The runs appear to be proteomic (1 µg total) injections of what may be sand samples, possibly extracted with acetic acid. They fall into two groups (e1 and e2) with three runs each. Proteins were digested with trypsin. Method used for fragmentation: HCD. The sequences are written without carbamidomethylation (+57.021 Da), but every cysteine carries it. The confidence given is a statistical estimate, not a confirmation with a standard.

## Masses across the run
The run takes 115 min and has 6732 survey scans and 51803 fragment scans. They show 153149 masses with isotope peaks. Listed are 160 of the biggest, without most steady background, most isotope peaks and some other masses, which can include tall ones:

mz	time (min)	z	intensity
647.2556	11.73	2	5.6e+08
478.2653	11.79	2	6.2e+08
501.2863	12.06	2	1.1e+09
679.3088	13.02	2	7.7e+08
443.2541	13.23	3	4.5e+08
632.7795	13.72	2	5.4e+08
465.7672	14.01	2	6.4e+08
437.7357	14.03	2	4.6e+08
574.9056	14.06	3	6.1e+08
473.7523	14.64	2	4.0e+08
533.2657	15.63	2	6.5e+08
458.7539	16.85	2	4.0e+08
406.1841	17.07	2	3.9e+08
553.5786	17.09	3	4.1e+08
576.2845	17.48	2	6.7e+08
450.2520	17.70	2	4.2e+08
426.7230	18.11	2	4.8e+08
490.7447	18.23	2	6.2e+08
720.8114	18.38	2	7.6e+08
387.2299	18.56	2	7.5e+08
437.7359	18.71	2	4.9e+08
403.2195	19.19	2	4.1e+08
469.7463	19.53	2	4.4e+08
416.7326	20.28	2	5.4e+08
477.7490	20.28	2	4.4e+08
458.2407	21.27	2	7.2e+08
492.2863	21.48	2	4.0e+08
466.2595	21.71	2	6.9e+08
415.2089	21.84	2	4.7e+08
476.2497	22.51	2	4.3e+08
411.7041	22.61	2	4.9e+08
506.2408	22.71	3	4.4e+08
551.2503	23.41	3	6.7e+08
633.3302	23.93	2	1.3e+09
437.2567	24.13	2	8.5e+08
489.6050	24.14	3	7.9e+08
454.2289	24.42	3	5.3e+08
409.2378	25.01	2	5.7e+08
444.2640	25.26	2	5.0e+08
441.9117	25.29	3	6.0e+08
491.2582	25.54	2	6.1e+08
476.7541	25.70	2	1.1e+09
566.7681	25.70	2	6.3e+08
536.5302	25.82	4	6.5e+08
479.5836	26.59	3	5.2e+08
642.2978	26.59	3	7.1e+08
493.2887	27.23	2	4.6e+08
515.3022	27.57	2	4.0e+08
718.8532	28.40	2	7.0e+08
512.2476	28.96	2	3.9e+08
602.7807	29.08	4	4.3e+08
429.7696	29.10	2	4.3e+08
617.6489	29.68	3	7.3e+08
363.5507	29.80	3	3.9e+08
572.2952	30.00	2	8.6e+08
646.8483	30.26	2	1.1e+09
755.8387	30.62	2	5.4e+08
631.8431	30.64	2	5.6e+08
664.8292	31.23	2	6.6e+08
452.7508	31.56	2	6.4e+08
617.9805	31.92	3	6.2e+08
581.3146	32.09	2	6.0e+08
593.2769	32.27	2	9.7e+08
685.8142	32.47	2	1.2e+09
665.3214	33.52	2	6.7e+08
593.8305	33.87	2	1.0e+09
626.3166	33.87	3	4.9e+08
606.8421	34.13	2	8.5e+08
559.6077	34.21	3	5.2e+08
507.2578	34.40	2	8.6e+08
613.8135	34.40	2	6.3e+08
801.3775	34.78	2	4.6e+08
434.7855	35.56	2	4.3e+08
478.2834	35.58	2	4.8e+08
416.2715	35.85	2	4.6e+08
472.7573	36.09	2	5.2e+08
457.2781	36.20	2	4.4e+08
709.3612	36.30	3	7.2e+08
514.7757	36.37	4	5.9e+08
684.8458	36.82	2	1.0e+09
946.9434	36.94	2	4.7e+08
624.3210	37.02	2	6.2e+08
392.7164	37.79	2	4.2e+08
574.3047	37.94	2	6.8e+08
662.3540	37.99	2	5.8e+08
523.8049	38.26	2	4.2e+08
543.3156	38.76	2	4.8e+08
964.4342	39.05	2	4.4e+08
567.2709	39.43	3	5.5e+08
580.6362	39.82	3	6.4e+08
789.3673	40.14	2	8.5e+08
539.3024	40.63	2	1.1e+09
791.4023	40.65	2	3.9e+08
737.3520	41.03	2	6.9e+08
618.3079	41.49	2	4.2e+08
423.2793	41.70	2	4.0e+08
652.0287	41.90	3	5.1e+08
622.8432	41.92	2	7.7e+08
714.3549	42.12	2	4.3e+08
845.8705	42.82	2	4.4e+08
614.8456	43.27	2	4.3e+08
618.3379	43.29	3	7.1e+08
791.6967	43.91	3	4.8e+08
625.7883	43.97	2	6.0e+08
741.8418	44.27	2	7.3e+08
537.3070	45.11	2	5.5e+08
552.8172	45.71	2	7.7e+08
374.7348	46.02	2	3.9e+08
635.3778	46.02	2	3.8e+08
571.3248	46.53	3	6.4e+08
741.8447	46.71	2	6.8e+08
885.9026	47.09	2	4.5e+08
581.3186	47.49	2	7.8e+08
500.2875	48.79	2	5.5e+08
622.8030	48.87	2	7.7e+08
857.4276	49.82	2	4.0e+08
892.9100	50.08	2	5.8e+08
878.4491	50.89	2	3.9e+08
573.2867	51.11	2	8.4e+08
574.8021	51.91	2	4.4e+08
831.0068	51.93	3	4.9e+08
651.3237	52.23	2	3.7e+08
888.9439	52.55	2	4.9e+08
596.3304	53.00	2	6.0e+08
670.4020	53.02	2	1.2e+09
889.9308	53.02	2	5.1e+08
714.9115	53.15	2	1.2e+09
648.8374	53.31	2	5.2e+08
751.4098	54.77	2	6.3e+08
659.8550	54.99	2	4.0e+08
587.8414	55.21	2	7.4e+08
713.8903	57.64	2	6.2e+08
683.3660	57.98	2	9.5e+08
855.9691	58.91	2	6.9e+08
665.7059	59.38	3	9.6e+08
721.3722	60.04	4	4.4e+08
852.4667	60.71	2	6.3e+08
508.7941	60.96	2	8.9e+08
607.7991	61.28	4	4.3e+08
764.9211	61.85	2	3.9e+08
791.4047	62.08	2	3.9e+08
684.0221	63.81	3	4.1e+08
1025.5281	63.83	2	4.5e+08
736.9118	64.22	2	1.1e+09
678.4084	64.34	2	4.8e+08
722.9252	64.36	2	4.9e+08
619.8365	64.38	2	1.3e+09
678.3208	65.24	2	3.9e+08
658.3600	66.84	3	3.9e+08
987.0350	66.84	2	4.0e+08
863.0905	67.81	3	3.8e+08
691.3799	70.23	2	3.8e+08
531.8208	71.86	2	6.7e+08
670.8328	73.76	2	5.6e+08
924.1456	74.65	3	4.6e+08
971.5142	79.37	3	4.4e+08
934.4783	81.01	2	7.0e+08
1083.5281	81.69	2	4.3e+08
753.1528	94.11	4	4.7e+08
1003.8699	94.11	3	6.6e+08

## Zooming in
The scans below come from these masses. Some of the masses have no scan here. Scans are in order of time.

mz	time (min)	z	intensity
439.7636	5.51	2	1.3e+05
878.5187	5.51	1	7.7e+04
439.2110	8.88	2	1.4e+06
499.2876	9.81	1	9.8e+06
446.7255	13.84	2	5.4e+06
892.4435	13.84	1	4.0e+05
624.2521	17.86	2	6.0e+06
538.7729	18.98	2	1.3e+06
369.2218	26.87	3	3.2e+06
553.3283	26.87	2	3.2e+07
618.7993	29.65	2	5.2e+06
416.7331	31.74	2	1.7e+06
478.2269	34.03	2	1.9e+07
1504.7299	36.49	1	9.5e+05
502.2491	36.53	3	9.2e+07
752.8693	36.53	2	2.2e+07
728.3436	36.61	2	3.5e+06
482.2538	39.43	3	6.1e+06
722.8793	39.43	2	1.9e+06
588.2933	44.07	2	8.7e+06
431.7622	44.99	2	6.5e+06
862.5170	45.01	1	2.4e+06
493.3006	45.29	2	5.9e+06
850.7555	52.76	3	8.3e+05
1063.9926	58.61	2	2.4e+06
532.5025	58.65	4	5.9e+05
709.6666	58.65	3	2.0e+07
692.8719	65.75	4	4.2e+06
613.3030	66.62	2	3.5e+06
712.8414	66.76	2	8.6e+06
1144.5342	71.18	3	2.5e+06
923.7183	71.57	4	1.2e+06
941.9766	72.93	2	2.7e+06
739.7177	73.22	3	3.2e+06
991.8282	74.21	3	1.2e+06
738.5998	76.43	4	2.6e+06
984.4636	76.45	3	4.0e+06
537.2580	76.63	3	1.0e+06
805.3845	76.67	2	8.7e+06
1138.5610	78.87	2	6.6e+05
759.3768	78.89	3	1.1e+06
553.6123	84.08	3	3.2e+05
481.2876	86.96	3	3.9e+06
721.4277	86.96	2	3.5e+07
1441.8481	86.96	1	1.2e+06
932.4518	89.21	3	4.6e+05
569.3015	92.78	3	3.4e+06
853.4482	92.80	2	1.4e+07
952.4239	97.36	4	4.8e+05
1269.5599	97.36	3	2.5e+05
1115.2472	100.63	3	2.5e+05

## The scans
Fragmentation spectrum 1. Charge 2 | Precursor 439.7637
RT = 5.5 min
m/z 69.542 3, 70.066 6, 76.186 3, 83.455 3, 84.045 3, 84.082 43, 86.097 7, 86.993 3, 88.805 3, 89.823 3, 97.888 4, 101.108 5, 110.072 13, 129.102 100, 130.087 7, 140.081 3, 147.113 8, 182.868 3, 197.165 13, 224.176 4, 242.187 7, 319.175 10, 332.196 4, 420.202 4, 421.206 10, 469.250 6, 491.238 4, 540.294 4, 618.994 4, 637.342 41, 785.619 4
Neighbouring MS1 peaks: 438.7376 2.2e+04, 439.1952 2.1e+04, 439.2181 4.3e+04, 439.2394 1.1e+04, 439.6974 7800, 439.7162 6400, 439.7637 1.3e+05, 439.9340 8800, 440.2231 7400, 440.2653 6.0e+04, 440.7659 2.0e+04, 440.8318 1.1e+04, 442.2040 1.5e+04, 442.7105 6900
Top hit: KIPAHNAK - firm
Annotation: P immonium 70.066, K-NH3 immonium 84.082, L/I immonium 86.097, a1 101.108, H immonium 110.072, y1-H2O 129.102, y1-NH3 130.087, y1 147.113, b2-H2O 224.176, b2 242.187, y6++ 319.175, y3 332.196, int PAHN 420.202, y4 469.250, int PAHNA 491.238, y5 540.294, y6 637.342

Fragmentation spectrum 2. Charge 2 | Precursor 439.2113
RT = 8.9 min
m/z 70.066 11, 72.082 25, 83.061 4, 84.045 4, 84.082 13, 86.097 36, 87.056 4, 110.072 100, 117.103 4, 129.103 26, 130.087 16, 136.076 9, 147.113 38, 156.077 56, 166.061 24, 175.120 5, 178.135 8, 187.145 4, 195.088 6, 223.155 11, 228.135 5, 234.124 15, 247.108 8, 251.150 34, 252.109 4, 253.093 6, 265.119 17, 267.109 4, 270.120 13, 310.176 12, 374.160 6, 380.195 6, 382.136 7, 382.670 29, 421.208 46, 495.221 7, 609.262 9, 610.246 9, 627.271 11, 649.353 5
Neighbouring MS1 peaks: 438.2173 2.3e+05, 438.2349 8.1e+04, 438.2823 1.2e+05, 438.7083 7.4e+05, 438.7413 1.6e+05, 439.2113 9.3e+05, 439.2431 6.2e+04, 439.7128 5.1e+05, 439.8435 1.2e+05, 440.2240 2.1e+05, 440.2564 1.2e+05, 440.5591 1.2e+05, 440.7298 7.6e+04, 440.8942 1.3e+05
Top hit: LHEDINH - firm
Annotation: E-H2O immonium 84.045, L/I immonium 86.097, N immonium 87.056, H immonium 110.072, y1 156.077, a2 223.155, int IN 228.135, b2 251.150, y2-H2O 252.109, y2-NH3 253.093, int HE 267.109, y2 270.120, y6-NH3++ 374.160, b3 380.195, int HED 382.136, y6++ 382.670, b4 495.221, y5-H2O 609.262, y5-NH3 610.246, y5 627.271

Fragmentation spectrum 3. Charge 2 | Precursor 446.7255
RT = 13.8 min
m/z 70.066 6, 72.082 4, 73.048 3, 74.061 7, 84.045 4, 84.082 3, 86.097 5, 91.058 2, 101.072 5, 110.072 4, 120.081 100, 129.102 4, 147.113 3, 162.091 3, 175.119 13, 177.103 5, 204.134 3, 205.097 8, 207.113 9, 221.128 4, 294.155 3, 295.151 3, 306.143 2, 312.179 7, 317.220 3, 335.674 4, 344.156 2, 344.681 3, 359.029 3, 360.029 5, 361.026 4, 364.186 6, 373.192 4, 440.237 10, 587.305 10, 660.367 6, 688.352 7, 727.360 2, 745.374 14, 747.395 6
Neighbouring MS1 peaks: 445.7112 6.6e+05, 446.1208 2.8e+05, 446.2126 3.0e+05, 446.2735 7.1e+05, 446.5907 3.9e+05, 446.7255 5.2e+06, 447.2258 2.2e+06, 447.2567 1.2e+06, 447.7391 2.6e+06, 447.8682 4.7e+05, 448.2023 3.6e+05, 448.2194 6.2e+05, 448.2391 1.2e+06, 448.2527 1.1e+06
Top hit: FGTFQHR - firm
Annotation: T immonium 74.061, Q-NH3 immonium 84.045, Q immonium 101.072, H immonium 110.072, F immonium 120.081, y1 175.119, a2 177.103, b2 205.097, y4++ 294.155, y2-NH3 295.151, b3 306.143, y2 312.179, y5-H2O++ 335.674, y5++ 344.681, y6-H2O++ 364.186, y6++ 373.192, y3 440.237, y4 587.305, y5 688.352, y6-H2O 727.360, y6 745.374

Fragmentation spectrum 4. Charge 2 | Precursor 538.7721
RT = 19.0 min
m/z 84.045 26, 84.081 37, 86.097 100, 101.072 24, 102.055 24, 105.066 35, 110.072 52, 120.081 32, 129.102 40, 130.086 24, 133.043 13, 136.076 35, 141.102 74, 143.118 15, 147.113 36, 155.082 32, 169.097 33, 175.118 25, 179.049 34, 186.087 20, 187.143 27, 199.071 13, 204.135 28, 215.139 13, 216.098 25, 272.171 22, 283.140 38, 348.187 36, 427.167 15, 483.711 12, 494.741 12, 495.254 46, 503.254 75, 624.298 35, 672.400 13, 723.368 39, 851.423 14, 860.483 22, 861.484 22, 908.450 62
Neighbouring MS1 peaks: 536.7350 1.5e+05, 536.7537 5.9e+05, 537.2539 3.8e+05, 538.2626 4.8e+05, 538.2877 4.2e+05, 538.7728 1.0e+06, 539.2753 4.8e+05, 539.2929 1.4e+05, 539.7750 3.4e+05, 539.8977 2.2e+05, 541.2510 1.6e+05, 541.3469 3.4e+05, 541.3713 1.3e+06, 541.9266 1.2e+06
Top hit: APGQVEFGSGK - firm
Annotation: E-H2O immonium 84.045, K-NH3 immonium 84.081, Q immonium 101.072, E immonium 102.055, F immonium 120.081, y1-H2O 129.102, y1-NH3 130.086, a2 141.102, y1 147.113, int PG 155.082, b2 169.097, int GQ 186.087, y2 204.135, int PGQ 283.140, y4 348.187, y10-NH3++ 494.741, y5 495.254, y10++ 503.254, y6 624.298, y7 723.368, y8 851.423, y9 908.450

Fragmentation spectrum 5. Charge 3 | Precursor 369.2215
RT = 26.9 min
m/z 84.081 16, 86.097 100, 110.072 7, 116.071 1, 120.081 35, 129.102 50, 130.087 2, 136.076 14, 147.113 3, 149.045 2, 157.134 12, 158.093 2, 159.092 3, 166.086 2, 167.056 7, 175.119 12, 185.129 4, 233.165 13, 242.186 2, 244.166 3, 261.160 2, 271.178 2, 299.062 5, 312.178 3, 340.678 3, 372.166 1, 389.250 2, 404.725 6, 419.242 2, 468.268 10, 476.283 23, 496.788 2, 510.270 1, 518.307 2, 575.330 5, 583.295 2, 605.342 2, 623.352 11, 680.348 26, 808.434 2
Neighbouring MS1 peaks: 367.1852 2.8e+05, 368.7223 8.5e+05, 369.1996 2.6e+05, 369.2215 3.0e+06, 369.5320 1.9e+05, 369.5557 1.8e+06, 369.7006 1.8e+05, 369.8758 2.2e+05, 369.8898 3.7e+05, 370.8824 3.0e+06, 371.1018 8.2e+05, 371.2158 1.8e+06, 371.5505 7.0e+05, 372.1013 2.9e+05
Top hit: IAIKPDGVHR - firm
Annotation: K-NH3 immonium 84.081, L/I immonium 86.097, H immonium 110.072, a2 157.134, y1-NH3 158.093, y1 175.119, b2 185.129, int IK 242.186, y2 312.178, y6++ 340.678, y7++ 404.725, y4 468.268, y9++ 496.788, y5 583.295, y6 680.348

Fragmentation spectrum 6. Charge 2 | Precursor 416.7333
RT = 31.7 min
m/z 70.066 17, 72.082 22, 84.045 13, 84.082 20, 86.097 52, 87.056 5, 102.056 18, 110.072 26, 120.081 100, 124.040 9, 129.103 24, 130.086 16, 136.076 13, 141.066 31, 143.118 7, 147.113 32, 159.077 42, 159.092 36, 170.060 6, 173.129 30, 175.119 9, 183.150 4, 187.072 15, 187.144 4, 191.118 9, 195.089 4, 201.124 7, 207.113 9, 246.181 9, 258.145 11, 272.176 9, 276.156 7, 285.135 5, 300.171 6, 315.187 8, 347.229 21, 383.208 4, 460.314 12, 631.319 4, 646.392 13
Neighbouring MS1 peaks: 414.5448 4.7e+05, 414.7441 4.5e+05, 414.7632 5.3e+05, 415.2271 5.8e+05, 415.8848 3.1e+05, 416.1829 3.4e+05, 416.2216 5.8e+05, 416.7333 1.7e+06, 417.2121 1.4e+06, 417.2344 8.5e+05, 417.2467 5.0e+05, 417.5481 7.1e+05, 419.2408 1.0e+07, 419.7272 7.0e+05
Top hit: GEWITVK - good
Annotation: V immonium 72.082, E-H2O immonium 84.045, K-NH3 immonium 84.082, L/I immonium 86.097, E immonium 102.056, y1-H2O 129.103, y1-NH3 130.086, y1 147.113, a2 159.077, W immonium 159.092, int TV-CO 173.129, b2 187.072, int TV 201.124, y2 246.181, int WI-CO 272.176, int WI 300.171, y5-NH3++ 315.187, y3 347.229, y4 460.314, y5 646.392

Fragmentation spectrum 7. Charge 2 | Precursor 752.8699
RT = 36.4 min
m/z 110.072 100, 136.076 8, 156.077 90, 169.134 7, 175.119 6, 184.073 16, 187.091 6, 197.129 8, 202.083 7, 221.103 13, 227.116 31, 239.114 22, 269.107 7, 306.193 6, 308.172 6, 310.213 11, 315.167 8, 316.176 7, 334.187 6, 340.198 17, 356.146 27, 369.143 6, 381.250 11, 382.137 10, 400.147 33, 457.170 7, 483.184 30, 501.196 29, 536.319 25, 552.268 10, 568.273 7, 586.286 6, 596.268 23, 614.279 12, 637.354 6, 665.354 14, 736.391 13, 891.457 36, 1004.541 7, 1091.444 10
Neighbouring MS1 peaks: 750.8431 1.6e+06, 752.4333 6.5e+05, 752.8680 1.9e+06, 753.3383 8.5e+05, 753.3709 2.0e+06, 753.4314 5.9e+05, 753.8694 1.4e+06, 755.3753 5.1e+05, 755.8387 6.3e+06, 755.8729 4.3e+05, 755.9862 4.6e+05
Top hit: MMHTIPEEPVLAH - firm
Annotation: H immonium 110.072, y1 156.077, int PV-CO 169.134, int PV 197.129, int HT-H2O 221.103, y2 227.116, int HT 239.114, int MH 269.107, int PVL 310.213, y3 340.198, int PEE 356.146, int PVLA 381.250, b3-H2O 382.137, b3 400.147, b4-H2O 483.184, b4 501.196, y5 536.319, int PEEPV 552.268, a5 586.286, b5-H2O 596.268, b5 614.279, int PEEPVL 665.354, y8 891.457, y9 1004.541

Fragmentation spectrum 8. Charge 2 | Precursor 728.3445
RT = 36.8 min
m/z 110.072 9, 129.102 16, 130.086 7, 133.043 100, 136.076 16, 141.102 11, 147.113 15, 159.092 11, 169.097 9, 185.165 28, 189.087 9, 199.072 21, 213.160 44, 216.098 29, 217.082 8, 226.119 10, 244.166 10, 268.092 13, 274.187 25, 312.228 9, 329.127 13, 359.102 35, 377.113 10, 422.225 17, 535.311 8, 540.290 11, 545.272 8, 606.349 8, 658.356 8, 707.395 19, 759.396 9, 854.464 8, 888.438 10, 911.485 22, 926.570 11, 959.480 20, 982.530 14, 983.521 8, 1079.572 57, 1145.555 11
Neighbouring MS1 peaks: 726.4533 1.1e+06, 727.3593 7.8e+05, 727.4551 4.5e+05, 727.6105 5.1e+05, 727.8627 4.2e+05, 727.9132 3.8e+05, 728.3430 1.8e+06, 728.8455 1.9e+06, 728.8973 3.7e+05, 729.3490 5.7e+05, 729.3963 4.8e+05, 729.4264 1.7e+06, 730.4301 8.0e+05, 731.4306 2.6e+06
Top hit: DTCPAGFTALSTSK - firm
Annotation: y1-H2O 129.102, y1-NH3 130.086, C(cam) immonium 133.043, y1 147.113, a2 189.087, b2-H2O 199.072, b2 217.082, int PAG 226.119, int CPA 329.127, b3-H2O 359.102, b3 377.113, y4 422.225, y5 535.311, y11++ 540.290, int PAGFTA 545.272, y6 606.349, y7 707.395, y8 854.464, y9 911.485, y10 982.530, y11 1079.572

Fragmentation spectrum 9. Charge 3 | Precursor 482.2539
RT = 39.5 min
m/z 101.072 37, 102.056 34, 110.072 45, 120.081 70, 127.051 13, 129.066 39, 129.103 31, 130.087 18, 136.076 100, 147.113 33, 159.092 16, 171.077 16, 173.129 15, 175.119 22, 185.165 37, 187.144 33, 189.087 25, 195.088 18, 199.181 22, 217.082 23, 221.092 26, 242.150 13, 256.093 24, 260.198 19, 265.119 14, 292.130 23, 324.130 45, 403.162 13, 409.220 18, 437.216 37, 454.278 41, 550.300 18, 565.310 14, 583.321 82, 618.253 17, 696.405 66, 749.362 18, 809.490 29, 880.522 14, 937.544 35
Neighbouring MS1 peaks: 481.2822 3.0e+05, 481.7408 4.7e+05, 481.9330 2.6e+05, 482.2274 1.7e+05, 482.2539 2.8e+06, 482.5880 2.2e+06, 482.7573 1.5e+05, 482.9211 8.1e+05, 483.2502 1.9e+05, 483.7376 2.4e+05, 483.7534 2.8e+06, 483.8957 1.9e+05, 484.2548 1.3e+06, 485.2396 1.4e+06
Top hit: AGSEYGALIEGHIK - firm
Annotation: a2 101.072, E immonium 102.056, H immonium 110.072, b2 129.066, y1-H2O 129.103, y1-NH3 130.087, Y immonium 136.076, y1 147.113, int SE-CO 189.087, int GH 195.088, int SE 217.082, int YG 221.092, int GAL 242.150, y2 260.198, int YGA 292.130, int EGH 324.130, int IEGH 437.216, y4 454.278, y5-H2O 565.310, y5 583.321, b7-H2O 618.253, y6 696.405, y7 809.490, y8 880.522, y9 937.544

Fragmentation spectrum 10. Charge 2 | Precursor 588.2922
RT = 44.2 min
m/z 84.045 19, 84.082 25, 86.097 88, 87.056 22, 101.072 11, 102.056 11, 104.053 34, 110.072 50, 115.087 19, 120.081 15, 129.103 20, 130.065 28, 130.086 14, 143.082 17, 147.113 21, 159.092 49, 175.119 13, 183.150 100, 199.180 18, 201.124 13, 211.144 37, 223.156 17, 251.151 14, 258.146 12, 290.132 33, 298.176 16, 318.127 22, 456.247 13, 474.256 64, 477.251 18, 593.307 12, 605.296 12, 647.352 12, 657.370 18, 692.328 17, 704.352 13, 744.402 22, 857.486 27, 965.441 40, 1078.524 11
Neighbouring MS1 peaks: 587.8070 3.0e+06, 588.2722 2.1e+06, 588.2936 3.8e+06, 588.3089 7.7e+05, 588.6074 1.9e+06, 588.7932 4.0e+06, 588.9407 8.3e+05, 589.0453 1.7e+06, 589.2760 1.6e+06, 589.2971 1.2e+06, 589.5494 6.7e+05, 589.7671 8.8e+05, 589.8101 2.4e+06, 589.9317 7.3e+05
Top hit: PLSWSMPTEK - firm
Annotation: E-H2O immonium 84.045, K-NH3 immonium 84.082, L/I immonium 86.097, E immonium 102.056, M immonium 104.053, y1-H2O 129.103, y1-NH3 130.086, y1 147.113, W immonium 159.092, a2 183.150, int LS 201.124, b2 211.144, y2-H2O 258.146, b3 298.176, y4-H2O 456.247, y4 474.256, y5 605.296, y6 692.328, y8 965.441, y9 1078.524

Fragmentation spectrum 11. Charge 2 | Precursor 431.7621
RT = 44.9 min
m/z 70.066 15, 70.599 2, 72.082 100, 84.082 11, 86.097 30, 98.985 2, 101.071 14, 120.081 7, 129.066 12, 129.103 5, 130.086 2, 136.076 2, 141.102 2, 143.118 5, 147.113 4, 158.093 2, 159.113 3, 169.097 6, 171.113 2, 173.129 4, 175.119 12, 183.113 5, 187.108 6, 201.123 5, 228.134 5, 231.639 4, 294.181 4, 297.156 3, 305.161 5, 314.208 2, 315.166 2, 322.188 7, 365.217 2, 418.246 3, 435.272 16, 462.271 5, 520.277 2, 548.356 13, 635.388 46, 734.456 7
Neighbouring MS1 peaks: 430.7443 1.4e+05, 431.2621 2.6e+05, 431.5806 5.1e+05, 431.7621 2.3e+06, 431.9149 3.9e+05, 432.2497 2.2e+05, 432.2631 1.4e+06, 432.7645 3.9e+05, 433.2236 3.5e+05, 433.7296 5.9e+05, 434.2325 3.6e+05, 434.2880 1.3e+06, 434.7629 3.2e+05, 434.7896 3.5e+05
Top hit: GAVSILFR - firm
Annotation: V immonium 72.082, L/I immonium 86.097, a2 101.071, F immonium 120.081, b2 129.066, int AV-CO 143.118, y1-NH3 158.093, int VS-CO 159.113, int VS-H2O 169.097, int AV 171.113, int SI-CO 173.129, y1 175.119, int SI-H2O 183.113, int VS 187.108, int SI 201.123, b3 228.134, b4-H2O 297.156, y2-NH3 305.161, int SIL 314.208, b4 315.166, y2 322.188, y3-NH3 418.246, y3 435.272, y4 548.356, y5 635.388, y6 734.456

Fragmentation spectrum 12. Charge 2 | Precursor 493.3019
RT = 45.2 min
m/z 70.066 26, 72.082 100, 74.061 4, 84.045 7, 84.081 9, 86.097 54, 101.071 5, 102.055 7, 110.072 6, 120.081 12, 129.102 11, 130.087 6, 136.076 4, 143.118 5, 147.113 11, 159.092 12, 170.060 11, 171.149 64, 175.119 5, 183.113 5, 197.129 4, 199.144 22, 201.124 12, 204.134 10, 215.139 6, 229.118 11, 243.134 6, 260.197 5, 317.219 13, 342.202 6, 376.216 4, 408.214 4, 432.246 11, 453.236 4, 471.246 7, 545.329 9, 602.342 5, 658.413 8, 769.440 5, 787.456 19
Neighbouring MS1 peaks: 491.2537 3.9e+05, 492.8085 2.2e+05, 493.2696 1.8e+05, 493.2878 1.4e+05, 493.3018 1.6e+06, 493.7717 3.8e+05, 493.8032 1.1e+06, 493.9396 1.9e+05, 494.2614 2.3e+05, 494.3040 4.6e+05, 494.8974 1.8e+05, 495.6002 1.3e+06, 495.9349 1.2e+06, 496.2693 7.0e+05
Top hit: VVEIIDLGK - firm
Annotation: V immonium 72.082, E-H2O immonium 84.045, K-NH3 immonium 84.081, L/I immonium 86.097, E immonium 102.055, y1-H2O 129.102, y1-NH3 130.087, y1 147.113, a2 171.149, b2 199.144, int VE-CO 201.124, y2 204.134, int EI-CO 215.139, int VE 229.118, int EI 243.134, y3 317.219, int VEI 342.202, y4 432.246, int EIID 471.246, y5 545.329, y6 658.413, y7-H2O 769.440, y7 787.456

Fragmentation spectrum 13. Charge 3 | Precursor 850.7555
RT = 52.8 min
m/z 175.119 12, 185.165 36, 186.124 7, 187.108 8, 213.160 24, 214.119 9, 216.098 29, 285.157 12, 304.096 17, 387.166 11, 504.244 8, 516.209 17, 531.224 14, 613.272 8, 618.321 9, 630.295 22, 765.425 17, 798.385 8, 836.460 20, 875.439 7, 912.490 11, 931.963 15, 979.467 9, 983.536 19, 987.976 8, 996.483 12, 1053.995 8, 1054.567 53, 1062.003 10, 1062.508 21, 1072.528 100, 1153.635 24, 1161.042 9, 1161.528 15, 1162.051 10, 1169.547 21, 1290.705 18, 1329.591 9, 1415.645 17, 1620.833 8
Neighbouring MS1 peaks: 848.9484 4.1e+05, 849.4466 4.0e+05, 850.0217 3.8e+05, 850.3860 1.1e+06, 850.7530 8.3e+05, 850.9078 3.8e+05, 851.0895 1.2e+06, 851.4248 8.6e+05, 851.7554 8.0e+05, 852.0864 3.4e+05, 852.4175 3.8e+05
Top hit: IVSQMENESNQHVAAFTYNVLR - firm
Annotation: y1 175.119, a2 185.165, int NV-CO 186.124, int VS 187.108, b2 213.160, int NV 214.119, int SQ 216.098, y6 765.425, y7 912.490, y16++ 931.963, y8 983.536, y17-NH3++ 987.976, y17++ 996.483, y9 1054.567, y18++ 1062.003, y18++ isotope 1062.508, y10 1153.635, y20-NH3++ 1161.042, y20++ 1169.547, y11 1290.705

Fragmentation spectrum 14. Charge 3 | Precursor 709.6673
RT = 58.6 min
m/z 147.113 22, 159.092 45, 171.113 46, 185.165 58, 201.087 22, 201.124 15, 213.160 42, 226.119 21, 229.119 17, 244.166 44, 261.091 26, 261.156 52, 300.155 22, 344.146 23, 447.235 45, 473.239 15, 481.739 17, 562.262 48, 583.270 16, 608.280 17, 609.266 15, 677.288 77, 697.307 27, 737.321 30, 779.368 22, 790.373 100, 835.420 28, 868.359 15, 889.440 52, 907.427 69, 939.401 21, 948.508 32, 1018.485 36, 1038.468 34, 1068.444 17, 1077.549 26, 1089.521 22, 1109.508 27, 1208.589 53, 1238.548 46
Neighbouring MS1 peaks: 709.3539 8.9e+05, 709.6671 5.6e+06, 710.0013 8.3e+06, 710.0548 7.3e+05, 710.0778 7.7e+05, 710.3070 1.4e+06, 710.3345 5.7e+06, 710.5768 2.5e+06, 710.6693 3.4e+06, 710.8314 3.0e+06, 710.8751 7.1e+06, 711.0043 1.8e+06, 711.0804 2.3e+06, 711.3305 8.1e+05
Top hit: AVELNHDQMAEVLDDWNK - firm
Annotation: y1 147.113, W immonium 159.092, b2 171.113, int VL-CO 185.165, int AE 201.087, int VE-CO 201.124, int VL 213.160, int VE 229.119, y2 261.156, b3 300.155, int LDD 344.146, y3 447.235, y4 562.262, y5 677.288, b7 779.368, y6 790.373, y7 889.440, b8 907.427, y8 1018.485, b9 1038.468, y9 1089.521, b10 1109.508, b11 1238.548

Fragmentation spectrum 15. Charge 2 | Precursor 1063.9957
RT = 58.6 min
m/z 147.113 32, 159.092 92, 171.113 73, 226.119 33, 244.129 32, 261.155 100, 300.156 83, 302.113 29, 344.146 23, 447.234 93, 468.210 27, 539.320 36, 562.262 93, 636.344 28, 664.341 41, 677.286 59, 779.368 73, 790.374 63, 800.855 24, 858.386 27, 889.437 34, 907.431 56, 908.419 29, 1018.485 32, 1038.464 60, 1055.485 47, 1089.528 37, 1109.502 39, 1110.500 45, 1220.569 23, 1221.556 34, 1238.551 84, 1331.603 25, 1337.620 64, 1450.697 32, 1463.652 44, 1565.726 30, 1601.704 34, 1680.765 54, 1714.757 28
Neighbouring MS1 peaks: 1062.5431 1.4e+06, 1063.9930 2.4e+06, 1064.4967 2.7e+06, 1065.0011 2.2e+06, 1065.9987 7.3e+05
Same neutral mass as scan 14, at another charge and at about the same time. The peaks in common include scan 14's y2, y3, y4, y5, y6, y7, y8 and y9.
Top hit: AVELNHDQMAEVLDDWNK - firm
Annotation: y1 147.113, W immonium 159.092, b2 171.113, y2-NH3 244.129, y2 261.155, b3 300.156, int DW 302.113, int LDD 344.146, y3 447.234, y4 562.262, a6 636.344, b6 664.341, y5 677.286, b7 779.368, y6 790.374, y13++ 800.855, y7 889.437, b8 907.431, y8 1018.485, b9 1038.464, precursor-NH3++ 1055.485, y9 1089.528, b10 1109.502, b10 isotope 1110.500, y10 1220.569, b11 1238.551, y11-NH3 1331.603, b12 1337.620, b13 1450.697, y12 1463.652, b14 1565.726, b15 1680.765, y14 1714.757

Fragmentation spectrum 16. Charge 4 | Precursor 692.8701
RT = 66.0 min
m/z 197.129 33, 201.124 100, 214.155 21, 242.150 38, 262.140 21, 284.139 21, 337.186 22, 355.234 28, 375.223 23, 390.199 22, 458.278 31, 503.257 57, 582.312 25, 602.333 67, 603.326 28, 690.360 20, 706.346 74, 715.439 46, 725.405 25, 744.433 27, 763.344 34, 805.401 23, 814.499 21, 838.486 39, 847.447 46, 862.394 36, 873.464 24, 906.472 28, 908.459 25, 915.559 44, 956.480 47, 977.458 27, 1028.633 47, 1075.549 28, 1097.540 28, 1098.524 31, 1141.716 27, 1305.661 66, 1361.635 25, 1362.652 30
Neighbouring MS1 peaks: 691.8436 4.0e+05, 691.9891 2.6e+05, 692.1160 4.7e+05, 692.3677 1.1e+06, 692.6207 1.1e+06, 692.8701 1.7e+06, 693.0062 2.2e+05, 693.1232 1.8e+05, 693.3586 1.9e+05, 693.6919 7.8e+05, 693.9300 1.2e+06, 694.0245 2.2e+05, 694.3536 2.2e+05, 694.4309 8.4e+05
Top hit: QIILQSTAPWVSHPQTMFVVAQER isolated at M+2 - good
Annotation: a2 214.155, b2 242.150, b3 355.234, y4 503.257, y16++ 956.480, y11 1305.661

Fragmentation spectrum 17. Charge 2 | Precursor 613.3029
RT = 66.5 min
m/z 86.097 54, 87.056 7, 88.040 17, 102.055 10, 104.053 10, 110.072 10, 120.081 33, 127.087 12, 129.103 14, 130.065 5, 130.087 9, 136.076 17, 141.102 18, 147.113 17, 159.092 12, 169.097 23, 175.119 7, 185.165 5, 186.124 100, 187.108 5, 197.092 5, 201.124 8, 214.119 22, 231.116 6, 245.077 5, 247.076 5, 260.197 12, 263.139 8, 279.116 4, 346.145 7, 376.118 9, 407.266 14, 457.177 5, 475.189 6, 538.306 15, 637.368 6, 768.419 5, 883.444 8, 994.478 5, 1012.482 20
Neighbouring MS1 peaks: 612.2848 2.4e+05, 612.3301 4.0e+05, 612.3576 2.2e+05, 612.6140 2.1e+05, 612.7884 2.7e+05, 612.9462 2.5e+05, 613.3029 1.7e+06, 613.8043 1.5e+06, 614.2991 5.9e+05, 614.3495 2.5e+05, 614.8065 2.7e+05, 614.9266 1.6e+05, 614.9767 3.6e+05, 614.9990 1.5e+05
Top hit: NVEDMVMFLK - firm
Annotation: L/I immonium 86.097, a1 87.056, D immonium 88.040, E immonium 102.055, M immonium 104.053, F immonium 120.081, y1-H2O 129.103, y1-NH3 130.087, y1 147.113, a2 186.124, b2-NH3 197.092, b2 214.119, int MV 231.116, int ED 245.077, int DM 247.076, y2 260.197, int MF 279.116, int DMV 346.145, int EDM 376.118, y3 407.266, int VEDM 475.189, y4 538.306, y6 768.419, y7 883.444, y8-H2O 994.478, y8 1012.482

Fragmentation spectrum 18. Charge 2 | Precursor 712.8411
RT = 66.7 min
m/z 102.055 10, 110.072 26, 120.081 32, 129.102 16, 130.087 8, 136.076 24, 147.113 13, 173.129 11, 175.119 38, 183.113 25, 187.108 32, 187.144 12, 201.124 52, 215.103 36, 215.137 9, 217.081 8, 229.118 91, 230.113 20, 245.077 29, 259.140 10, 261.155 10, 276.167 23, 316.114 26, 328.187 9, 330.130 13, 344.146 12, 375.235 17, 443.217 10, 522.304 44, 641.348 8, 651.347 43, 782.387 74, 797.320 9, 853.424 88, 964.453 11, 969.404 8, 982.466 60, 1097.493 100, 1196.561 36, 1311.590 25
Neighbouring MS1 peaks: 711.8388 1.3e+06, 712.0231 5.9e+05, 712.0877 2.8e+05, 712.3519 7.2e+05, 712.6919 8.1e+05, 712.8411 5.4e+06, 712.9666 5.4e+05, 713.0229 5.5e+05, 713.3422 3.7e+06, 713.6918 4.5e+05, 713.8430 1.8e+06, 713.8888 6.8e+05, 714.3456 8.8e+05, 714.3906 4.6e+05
Top hit: LDVDEAMEFVTR - firm
Annotation: E immonium 102.055, F immonium 120.081, y1 175.119, int DV-CO 187.108, a2 201.124, int DV 215.103, int DE-CO 217.081, b2 229.118, int DE 245.077, y2-NH3 259.140, y2 276.167, int DEA 316.114, b3 328.187, int DVD 330.130, int VDE 344.146, y3 375.235, b4 443.217, y4 522.304, y5 651.347, y6 782.387, y7 853.424, y8-H2O 964.453, y8 982.466, y9 1097.493, y10 1196.561, y11 1311.590

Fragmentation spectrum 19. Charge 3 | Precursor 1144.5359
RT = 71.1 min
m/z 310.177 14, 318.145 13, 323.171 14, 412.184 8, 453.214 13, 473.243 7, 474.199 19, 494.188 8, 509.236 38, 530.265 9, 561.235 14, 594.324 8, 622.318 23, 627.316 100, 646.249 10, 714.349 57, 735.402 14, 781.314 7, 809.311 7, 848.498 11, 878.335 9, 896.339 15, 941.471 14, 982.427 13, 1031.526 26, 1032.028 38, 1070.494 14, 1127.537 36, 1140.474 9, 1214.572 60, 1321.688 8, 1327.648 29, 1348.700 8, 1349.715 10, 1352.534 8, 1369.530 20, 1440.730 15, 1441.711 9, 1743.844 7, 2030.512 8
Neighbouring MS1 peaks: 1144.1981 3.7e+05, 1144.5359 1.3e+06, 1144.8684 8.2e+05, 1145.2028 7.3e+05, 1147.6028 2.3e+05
Top hit: EWSEGGYSPFNDPPQGEILISGENISPGYYK isolated at M+1 - firm
Annotation: y2 310.177, int PGY 318.145, int PPQ 323.171, int PQGE 412.184, y3 473.243, int PFND 474.199, int PPQGE 509.236, y4 530.265, int PPQGEI 622.318, y5 627.316, b6 646.249, y6 714.349, a7 781.314, b7 809.311, b8-H2O 878.335, b8 896.339, y8 941.471, y19++ 1031.526, y19++ isotope 1032.028, y10 1127.537, b10 1140.474, y11 1214.572, y12 1327.648, b12-NH3 1352.534, b12 1369.530, y13 1440.730

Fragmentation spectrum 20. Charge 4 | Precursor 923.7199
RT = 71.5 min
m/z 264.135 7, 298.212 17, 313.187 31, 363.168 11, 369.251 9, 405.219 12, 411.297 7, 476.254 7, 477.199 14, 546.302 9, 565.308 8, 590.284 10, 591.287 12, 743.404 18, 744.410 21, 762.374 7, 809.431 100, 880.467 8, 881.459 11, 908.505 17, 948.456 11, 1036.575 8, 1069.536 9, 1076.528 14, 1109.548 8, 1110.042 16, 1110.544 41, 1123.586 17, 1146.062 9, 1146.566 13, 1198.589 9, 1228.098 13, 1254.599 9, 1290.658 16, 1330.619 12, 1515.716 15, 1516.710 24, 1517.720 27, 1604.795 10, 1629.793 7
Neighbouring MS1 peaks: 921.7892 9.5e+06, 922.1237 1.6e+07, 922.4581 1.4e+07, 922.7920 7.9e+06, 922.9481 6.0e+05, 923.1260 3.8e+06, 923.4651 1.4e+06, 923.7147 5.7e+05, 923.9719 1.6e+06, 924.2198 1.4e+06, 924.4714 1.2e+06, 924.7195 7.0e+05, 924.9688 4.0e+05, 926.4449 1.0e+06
Top hit: AIILAAQQIQTGHQDFAIGGGMESMSQVPFYVQR - tentative
Annotation: b3 298.212, int ILAA 369.251, y6++ 405.219, b4 411.297, y4 565.308, y6 809.431, y7 908.505, y9 1123.586

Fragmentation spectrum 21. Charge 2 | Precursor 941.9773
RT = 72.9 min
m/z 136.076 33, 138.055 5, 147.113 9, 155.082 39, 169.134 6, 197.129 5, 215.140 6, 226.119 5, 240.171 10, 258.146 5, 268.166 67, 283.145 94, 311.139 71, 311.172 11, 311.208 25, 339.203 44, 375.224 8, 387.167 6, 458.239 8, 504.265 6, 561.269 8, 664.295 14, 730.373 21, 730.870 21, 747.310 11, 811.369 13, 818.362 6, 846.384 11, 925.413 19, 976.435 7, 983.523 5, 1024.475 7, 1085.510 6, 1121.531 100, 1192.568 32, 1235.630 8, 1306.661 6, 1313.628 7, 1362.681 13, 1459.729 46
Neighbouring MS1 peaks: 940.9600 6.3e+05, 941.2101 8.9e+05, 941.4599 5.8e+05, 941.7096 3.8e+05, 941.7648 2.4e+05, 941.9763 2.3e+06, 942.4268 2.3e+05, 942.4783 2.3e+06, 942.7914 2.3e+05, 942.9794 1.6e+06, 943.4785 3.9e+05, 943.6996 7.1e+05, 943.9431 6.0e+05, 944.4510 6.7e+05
Top hit: QFAGMIAFDVGTAENAIK - tentative
Annotation: y1 147.113, b4-NH3 387.167, y12 1235.630

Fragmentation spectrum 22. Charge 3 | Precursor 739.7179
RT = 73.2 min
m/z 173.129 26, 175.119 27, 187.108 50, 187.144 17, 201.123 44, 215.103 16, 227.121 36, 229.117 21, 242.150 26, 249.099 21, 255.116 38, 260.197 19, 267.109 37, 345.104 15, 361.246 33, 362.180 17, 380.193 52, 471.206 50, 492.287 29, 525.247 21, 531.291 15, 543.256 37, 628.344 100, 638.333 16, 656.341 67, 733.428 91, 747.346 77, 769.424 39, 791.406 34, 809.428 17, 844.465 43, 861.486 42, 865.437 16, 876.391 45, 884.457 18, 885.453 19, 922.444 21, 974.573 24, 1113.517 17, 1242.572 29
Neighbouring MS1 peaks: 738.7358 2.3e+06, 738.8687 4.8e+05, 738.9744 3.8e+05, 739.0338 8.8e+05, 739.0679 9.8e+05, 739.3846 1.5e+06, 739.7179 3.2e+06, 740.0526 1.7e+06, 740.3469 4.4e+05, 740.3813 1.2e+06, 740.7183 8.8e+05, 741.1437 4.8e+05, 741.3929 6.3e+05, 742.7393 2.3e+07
Top hit: EHLYLIDNDELQGALMTLK isolated at M+1 - firm
Annotation: int ID-CO 201.123, int ID 229.117, int LQ 242.150, b2-H2O 249.099, y2 260.197, b2 267.109, int DND 345.104, y3 361.246, b3-H2O 362.180, b3 380.193, y4 492.287, b4-H2O 525.247, b4 543.256, a5 628.344, b5-H2O 638.333, b5 656.341, y7 733.428, b6 769.424, y8-NH3 844.465, y8 861.486, b7 884.457, b7 isotope 885.453, y9 974.573, b9 1113.517, b10 1242.572

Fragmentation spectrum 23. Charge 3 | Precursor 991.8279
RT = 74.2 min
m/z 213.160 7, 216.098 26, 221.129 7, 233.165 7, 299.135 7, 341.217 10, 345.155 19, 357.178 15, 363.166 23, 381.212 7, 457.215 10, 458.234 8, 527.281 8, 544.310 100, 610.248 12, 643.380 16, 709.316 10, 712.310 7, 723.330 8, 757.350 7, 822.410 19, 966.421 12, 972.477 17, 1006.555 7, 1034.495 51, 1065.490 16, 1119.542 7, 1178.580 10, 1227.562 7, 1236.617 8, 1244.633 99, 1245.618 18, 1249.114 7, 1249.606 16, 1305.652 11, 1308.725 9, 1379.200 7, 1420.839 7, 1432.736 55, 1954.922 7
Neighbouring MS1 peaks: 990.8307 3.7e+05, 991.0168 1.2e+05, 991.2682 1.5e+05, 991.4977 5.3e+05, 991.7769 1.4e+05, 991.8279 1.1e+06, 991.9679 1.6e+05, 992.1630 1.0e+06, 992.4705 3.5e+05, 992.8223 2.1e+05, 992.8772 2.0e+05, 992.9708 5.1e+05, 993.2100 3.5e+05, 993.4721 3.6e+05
Top hit: NTFINELVEDEHVPVDDSYLVPNSVK isolated at M+1 - good
Annotation: int LV 213.160, b2 216.098, int PNS 299.135, b3-H2O 345.155, int INE 357.178, b3 363.166, b4-H2O 458.234, y5-NH3 527.281, y5 544.310, y6 643.380, y9 1006.555, y11 1236.617, y22++ 1249.114, y22++ isotope 1249.606, y23++ 1305.652, y24++ 1379.200, y13 1432.736

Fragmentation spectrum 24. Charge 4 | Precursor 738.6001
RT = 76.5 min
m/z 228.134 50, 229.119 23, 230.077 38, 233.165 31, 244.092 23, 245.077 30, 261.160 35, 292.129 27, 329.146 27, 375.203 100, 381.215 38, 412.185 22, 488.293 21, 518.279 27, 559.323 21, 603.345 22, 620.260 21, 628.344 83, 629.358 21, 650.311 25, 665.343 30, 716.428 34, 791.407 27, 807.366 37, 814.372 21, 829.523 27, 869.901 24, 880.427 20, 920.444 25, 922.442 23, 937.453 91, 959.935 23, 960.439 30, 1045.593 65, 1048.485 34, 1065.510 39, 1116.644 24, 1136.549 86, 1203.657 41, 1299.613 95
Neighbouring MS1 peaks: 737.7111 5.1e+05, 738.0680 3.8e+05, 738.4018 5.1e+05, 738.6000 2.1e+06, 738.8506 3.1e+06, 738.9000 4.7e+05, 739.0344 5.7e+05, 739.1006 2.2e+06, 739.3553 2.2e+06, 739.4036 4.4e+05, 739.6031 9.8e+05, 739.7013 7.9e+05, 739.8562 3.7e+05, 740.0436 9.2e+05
Top hit: NLFLMADEVYQDNVYAQGSQFHSFK - firm
Annotation: b2 228.134, int EV 229.119, int DN 230.077, int LF-CO 233.165, int QD 244.092, int DE 245.077, int LF 261.160, int YQ 292.129, int DNV 329.146, b3 375.203, y3 381.215, b4 488.293, y4 518.279, y11++ 650.311, y5 665.343, y14++ 814.372, y15-NH3++ 869.901, y7 880.427, y8 937.453, y16++ 959.935, y16++ isotope 960.439, y9-NH3 1048.485, y9 1065.510, y10 1136.549, y11 1299.613

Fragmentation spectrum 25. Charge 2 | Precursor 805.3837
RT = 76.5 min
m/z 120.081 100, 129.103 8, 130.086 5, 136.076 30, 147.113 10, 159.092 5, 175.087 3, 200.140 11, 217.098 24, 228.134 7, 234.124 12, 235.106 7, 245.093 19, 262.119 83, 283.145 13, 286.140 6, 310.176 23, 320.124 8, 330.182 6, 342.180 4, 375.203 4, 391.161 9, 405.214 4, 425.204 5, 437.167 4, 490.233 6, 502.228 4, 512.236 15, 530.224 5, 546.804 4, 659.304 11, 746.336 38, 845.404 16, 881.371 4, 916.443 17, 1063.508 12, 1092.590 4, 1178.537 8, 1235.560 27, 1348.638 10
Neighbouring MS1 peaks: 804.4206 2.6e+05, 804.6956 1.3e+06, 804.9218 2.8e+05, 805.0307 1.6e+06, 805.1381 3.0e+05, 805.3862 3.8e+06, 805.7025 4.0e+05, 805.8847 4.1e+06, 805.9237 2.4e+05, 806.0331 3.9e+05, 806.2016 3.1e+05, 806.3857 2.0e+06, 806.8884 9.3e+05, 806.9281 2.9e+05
Top hit: FNIGDFAVSFSDYK - firm
Annotation: F immonium 120.081, y1-H2O 129.103, y1-NH3 130.086, Y immonium 136.076, y1 147.113, int NI-CO 200.140, int SF-H2O 217.098, int NI 228.134, a2 234.124, int SF 235.106, b2-NH3 245.093, b2 262.119, int IGD 286.140, y2 310.176, int GDF 320.124, b3 375.203, int GDFA 391.161, int FAVS 405.214, y3 425.204, int SFSD 437.167, y4 512.236, b5-NH3 530.224, y5 659.304, y6 746.336, y7 845.404, y8 916.443, y9 1063.508, y10 1178.537, y11 1235.560, y12 1348.638

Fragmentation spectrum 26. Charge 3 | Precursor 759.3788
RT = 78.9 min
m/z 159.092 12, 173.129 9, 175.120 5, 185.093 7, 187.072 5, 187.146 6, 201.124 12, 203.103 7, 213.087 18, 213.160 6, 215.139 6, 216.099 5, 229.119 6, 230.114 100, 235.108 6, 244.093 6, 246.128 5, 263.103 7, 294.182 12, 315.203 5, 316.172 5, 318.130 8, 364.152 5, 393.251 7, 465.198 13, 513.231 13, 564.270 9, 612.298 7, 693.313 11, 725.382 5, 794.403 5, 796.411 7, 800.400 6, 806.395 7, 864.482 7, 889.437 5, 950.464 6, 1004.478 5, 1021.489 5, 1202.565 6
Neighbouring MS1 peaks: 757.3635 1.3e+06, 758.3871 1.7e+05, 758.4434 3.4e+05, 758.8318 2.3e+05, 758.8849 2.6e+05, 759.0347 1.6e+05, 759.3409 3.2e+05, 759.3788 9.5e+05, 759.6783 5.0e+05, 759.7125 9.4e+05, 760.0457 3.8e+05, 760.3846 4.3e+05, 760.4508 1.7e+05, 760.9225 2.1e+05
Top hit: TTDFVELTNPATNEVIAMVPN - good
Annotation: b2-H2O 185.093, int LT-CO 187.146, int VE-CO 201.124, b2 203.103, y2-NH3 213.087, int VI 213.160, int LT 215.139, int TN 216.099, int VE 229.119, y2 230.114, int DF-CO 235.108, int NE 244.093, int DF 263.103, int IAM 316.172, b3 318.130, int TDF 364.152, b4 465.198, int PATNE 513.231, b5 564.270, int PATNEV 612.298, b6 693.313, b7 806.395, b8-H2O 889.437, b9 1021.489

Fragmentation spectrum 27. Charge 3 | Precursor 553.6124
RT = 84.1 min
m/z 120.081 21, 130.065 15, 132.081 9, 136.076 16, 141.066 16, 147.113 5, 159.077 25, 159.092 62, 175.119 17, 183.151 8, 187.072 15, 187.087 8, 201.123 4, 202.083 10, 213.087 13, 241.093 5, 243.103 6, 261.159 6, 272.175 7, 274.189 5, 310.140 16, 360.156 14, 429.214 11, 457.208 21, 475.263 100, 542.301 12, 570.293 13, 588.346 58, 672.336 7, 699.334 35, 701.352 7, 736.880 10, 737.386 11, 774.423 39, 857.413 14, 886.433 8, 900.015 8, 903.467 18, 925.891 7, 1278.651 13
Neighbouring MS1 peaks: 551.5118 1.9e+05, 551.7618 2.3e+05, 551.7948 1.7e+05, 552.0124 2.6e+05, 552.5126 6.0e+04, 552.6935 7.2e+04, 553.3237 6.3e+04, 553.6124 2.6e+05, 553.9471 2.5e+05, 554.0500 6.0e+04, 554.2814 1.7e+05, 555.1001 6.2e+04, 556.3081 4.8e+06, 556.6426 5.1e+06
Top hit: GEPPDFLEWLSNVR - firm
Annotation: F immonium 120.081, a2 159.077, W immonium 159.092, y1 175.119, b2 187.072, int LS 201.123, int SN 202.083, int PD 213.087, int FL 261.159, y2 274.189, int PPD 310.140, int PDF 360.156, int LEW 429.214, int PPDF 457.208, y4 475.263, int LEWL 542.301, int PPDFL 570.293, y5 588.346, int PPDFLE 699.334, y12++ 736.880, y12++ isotope 737.386, y6 774.423, y7-NH3 886.433, y7 903.467, y10 1278.651

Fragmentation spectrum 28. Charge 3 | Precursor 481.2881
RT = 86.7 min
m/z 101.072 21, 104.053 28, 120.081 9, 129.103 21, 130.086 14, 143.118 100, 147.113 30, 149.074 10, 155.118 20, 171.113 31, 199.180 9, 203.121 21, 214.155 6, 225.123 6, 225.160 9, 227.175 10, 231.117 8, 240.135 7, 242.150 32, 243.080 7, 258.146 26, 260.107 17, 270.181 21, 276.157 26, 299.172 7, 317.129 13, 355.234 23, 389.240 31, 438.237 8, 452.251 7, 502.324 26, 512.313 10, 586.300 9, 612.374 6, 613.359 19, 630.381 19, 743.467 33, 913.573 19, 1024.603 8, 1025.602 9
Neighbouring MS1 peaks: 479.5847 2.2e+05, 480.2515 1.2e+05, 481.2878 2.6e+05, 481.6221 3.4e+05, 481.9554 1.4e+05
Top hit: GLVMQGLLQLLEK - firm
Annotation: Q immonium 101.072, M immonium 104.053, y1-H2O 129.103, y1-NH3 130.086, a2 143.118, y1 147.113, b2 171.113, int LL-CO 199.180, int VM-CO 203.121, int LQ-CO 214.155, int LL 227.175, int VM 231.117, int LQ 242.150, y2-H2O 258.146, int MQ 260.107, b3 270.181, y2 276.157, int QGL 299.172, int MQG 317.129, int LLQ 355.234, y3 389.240, y4 502.324, y9-H2O++ 512.313, b6 586.300, y5-H2O 612.374, y5-NH3 613.359, y5 630.381, y6 743.467, y8 913.573, y9-NH3 1024.603, y9-NH3 isotope 1025.602

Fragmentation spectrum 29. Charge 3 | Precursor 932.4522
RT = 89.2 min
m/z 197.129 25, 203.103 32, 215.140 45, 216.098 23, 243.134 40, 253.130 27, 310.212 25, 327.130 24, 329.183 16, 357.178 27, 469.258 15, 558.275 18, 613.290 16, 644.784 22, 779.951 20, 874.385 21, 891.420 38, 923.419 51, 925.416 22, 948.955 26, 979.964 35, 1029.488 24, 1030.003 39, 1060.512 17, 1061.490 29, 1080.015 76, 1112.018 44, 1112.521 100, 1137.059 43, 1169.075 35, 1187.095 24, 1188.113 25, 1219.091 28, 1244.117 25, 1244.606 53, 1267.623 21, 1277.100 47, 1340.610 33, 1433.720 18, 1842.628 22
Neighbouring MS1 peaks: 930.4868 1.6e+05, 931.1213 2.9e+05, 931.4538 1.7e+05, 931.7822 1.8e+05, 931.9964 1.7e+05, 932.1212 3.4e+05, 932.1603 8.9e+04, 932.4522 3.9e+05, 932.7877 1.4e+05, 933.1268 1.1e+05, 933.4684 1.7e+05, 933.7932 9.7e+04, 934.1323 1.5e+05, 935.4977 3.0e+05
Top hit: IENTLTYIVTELDEM[+15.9949]EREEFFR isolated at M+2 - good
Annotation: a2 215.140, b2 243.134, a3 329.183, b3 357.178, y3 469.258, y9++ 644.784, y14-CH4SO++ 891.420, y14++ 923.419, y15++ 979.964, y16-CH4SO++ 1029.488, y16++ 1061.490, y17-CH4SO++ 1080.015, y17++ 1112.018, y17++ isotope 1112.521, y19++ 1219.091, y21++ 1340.610

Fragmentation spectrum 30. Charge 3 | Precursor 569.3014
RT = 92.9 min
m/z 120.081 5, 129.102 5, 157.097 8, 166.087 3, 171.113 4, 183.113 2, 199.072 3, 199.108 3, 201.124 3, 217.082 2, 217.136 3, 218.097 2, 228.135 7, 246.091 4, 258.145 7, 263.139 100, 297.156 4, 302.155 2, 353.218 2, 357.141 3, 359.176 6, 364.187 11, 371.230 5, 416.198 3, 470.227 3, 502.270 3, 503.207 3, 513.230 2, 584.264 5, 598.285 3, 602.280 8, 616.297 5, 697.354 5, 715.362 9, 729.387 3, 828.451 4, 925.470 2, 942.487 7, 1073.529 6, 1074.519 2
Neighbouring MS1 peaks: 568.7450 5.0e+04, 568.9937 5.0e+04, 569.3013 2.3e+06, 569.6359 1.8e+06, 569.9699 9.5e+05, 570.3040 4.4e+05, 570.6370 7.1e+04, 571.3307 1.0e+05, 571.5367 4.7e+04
Top hit: VGASESALLNMLGVTPF - firm
Annotation: F immonium 120.081, a2 129.102, b2 157.097, y1 166.087, int LG 171.113, int VT-H2O 183.113, int SE-H2O 199.072, int TP 199.108, int VT 201.124, int SE 217.082, int NM-CO 218.097, b3 228.135, int NM 246.091, int GVT 258.145, y2 263.139, b4-H2O 297.156, int MLG 302.155, int LNM 359.176, y3 364.187, int LGVT 371.230, int NMLG 416.198, y5-H2O 502.270, b6-H2O 513.230, b7-H2O 584.264, b7 602.280, b8-H2O 697.354, b8 715.362, b9 828.451, b10-NH3 925.470, b10 942.487, b11 1073.529

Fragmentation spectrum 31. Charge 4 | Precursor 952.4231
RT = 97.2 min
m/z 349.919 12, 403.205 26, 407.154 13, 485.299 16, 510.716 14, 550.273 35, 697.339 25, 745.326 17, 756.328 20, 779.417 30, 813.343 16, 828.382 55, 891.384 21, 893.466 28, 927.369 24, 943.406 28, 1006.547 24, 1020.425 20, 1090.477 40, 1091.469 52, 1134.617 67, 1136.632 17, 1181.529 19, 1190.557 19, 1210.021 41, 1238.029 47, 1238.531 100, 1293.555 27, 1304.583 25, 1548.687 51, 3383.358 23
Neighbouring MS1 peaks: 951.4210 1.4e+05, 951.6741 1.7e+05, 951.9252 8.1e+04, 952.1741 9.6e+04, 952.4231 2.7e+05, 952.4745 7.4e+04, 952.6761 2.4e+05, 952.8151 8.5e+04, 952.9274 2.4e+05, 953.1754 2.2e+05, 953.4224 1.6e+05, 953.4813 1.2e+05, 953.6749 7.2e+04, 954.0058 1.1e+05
Top hit: QIYDQGGEEALQGGGGGGEGFHNPFDVFDMFFGGGGR - good
Annotation: y5 403.205, int YDQ 407.154, y6 550.273, y7 697.339, y8 828.382, b8 891.384, y9 943.406, b9 1020.425, y10 1090.477, b10 1091.469, y25++ 1238.029, y25++ isotope 1238.531, y26-NH3++ 1293.555, y12 1304.583, y14 1548.687

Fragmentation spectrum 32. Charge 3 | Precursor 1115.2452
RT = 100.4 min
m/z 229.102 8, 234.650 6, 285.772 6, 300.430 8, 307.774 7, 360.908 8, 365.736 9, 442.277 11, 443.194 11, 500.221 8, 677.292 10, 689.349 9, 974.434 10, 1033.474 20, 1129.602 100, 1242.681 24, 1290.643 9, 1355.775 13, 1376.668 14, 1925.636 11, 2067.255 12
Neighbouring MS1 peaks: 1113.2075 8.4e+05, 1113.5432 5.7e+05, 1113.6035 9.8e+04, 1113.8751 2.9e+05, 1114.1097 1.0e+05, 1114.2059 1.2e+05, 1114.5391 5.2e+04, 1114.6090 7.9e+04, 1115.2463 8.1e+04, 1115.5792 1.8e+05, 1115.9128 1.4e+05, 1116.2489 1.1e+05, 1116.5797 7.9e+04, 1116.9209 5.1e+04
Top hit: MLVMSDVQEPFVPMVDGLLLPYNEALPGLR - tentative
Annotation: int PM 229.102, y4 442.277, int PMVD 443.194, int PMVDG 500.221, b6 677.292, b9 1033.474, y10 1129.602, y11 1242.681, y12 1355.775, b12 1376.668

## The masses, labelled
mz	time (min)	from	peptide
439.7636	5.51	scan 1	KIPAHNAK
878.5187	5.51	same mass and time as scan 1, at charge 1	KIPAHNAK
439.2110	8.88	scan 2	LHEDINH
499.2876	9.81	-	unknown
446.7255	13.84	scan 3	FGTFQHR
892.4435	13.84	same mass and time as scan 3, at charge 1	FGTFQHR
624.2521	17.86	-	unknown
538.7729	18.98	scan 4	APGQVEFGSGK
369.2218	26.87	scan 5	IAIKPDGVHR
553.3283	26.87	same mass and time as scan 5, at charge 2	IAIKPDGVHR
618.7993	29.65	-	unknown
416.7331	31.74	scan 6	GEWITVK
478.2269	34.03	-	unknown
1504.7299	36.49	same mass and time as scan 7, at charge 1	MMHTIPEEPVLAH
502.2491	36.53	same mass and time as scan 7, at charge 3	MMHTIPEEPVLAH
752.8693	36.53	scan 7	MMHTIPEEPVLAH
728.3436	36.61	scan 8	DTCPAGFTALSTSK
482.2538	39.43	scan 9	AGSEYGALIEGHIK
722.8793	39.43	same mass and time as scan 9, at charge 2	AGSEYGALIEGHIK
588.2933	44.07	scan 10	PLSWSMPTEK
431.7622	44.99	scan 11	GAVSILFR
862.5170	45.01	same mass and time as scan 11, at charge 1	GAVSILFR
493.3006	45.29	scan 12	VVEIIDLGK
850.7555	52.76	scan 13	IVSQMENESNQHVAAFTYNVLR
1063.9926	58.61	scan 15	AVELNHDQMAEVLDDWNK
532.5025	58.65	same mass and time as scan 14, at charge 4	AVELNHDQMAEVLDDWNK
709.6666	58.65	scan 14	AVELNHDQMAEVLDDWNK
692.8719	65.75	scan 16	QIILQSTAPWVSHPQTMFVVAQER isolated at M+2
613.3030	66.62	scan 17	NVEDMVMFLK
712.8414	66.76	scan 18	LDVDEAMEFVTR
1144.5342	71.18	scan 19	EWSEGGYSPFNDPPQGEILISGENISPGYYK isolated at M+1
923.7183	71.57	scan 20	AIILAAQQIQTGHQDFAIGGGMESMSQVPFYVQR (uncertain)
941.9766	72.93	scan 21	QFAGMIAFDVGTAENAIK (uncertain)
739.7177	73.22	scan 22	EHLYLIDNDELQGALMTLK isolated at M+1
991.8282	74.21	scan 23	NTFINELVEDEHVPVDDSYLVPNSVK isolated at M+1
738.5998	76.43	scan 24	NLFLMADEVYQDNVYAQGSQFHSFK
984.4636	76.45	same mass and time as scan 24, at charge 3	NLFLMADEVYQDNVYAQGSQFHSFK
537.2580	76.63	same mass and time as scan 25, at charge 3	FNIGDFAVSFSDYK
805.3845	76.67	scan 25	FNIGDFAVSFSDYK
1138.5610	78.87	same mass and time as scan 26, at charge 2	TTDFVELTNPATNEVIAMVPN
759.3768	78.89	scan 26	TTDFVELTNPATNEVIAMVPN
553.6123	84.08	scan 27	GEPPDFLEWLSNVR
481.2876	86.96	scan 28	GLVMQGLLQLLEK
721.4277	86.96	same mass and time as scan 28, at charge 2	GLVMQGLLQLLEK
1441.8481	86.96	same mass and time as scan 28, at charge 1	GLVMQGLLQLLEK
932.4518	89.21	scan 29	IENTLTYIVTELDEM[+15.9949]EREEFFR isolated at M+2
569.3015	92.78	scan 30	VGASESALLNMLGVTPF
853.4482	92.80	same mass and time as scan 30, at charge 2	VGASESALLNMLGVTPF
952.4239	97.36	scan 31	QIYDQGGEEALQGGGGGGEGFHNPFDVFDMFFGGGGR
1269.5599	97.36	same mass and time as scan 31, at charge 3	QIYDQGGEEALQGGGGGGEGFHNPFDVFDMFFGGGGR
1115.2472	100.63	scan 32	MLVMSDVQEPFVPMVDGLLLPYNEALPGLR (uncertain)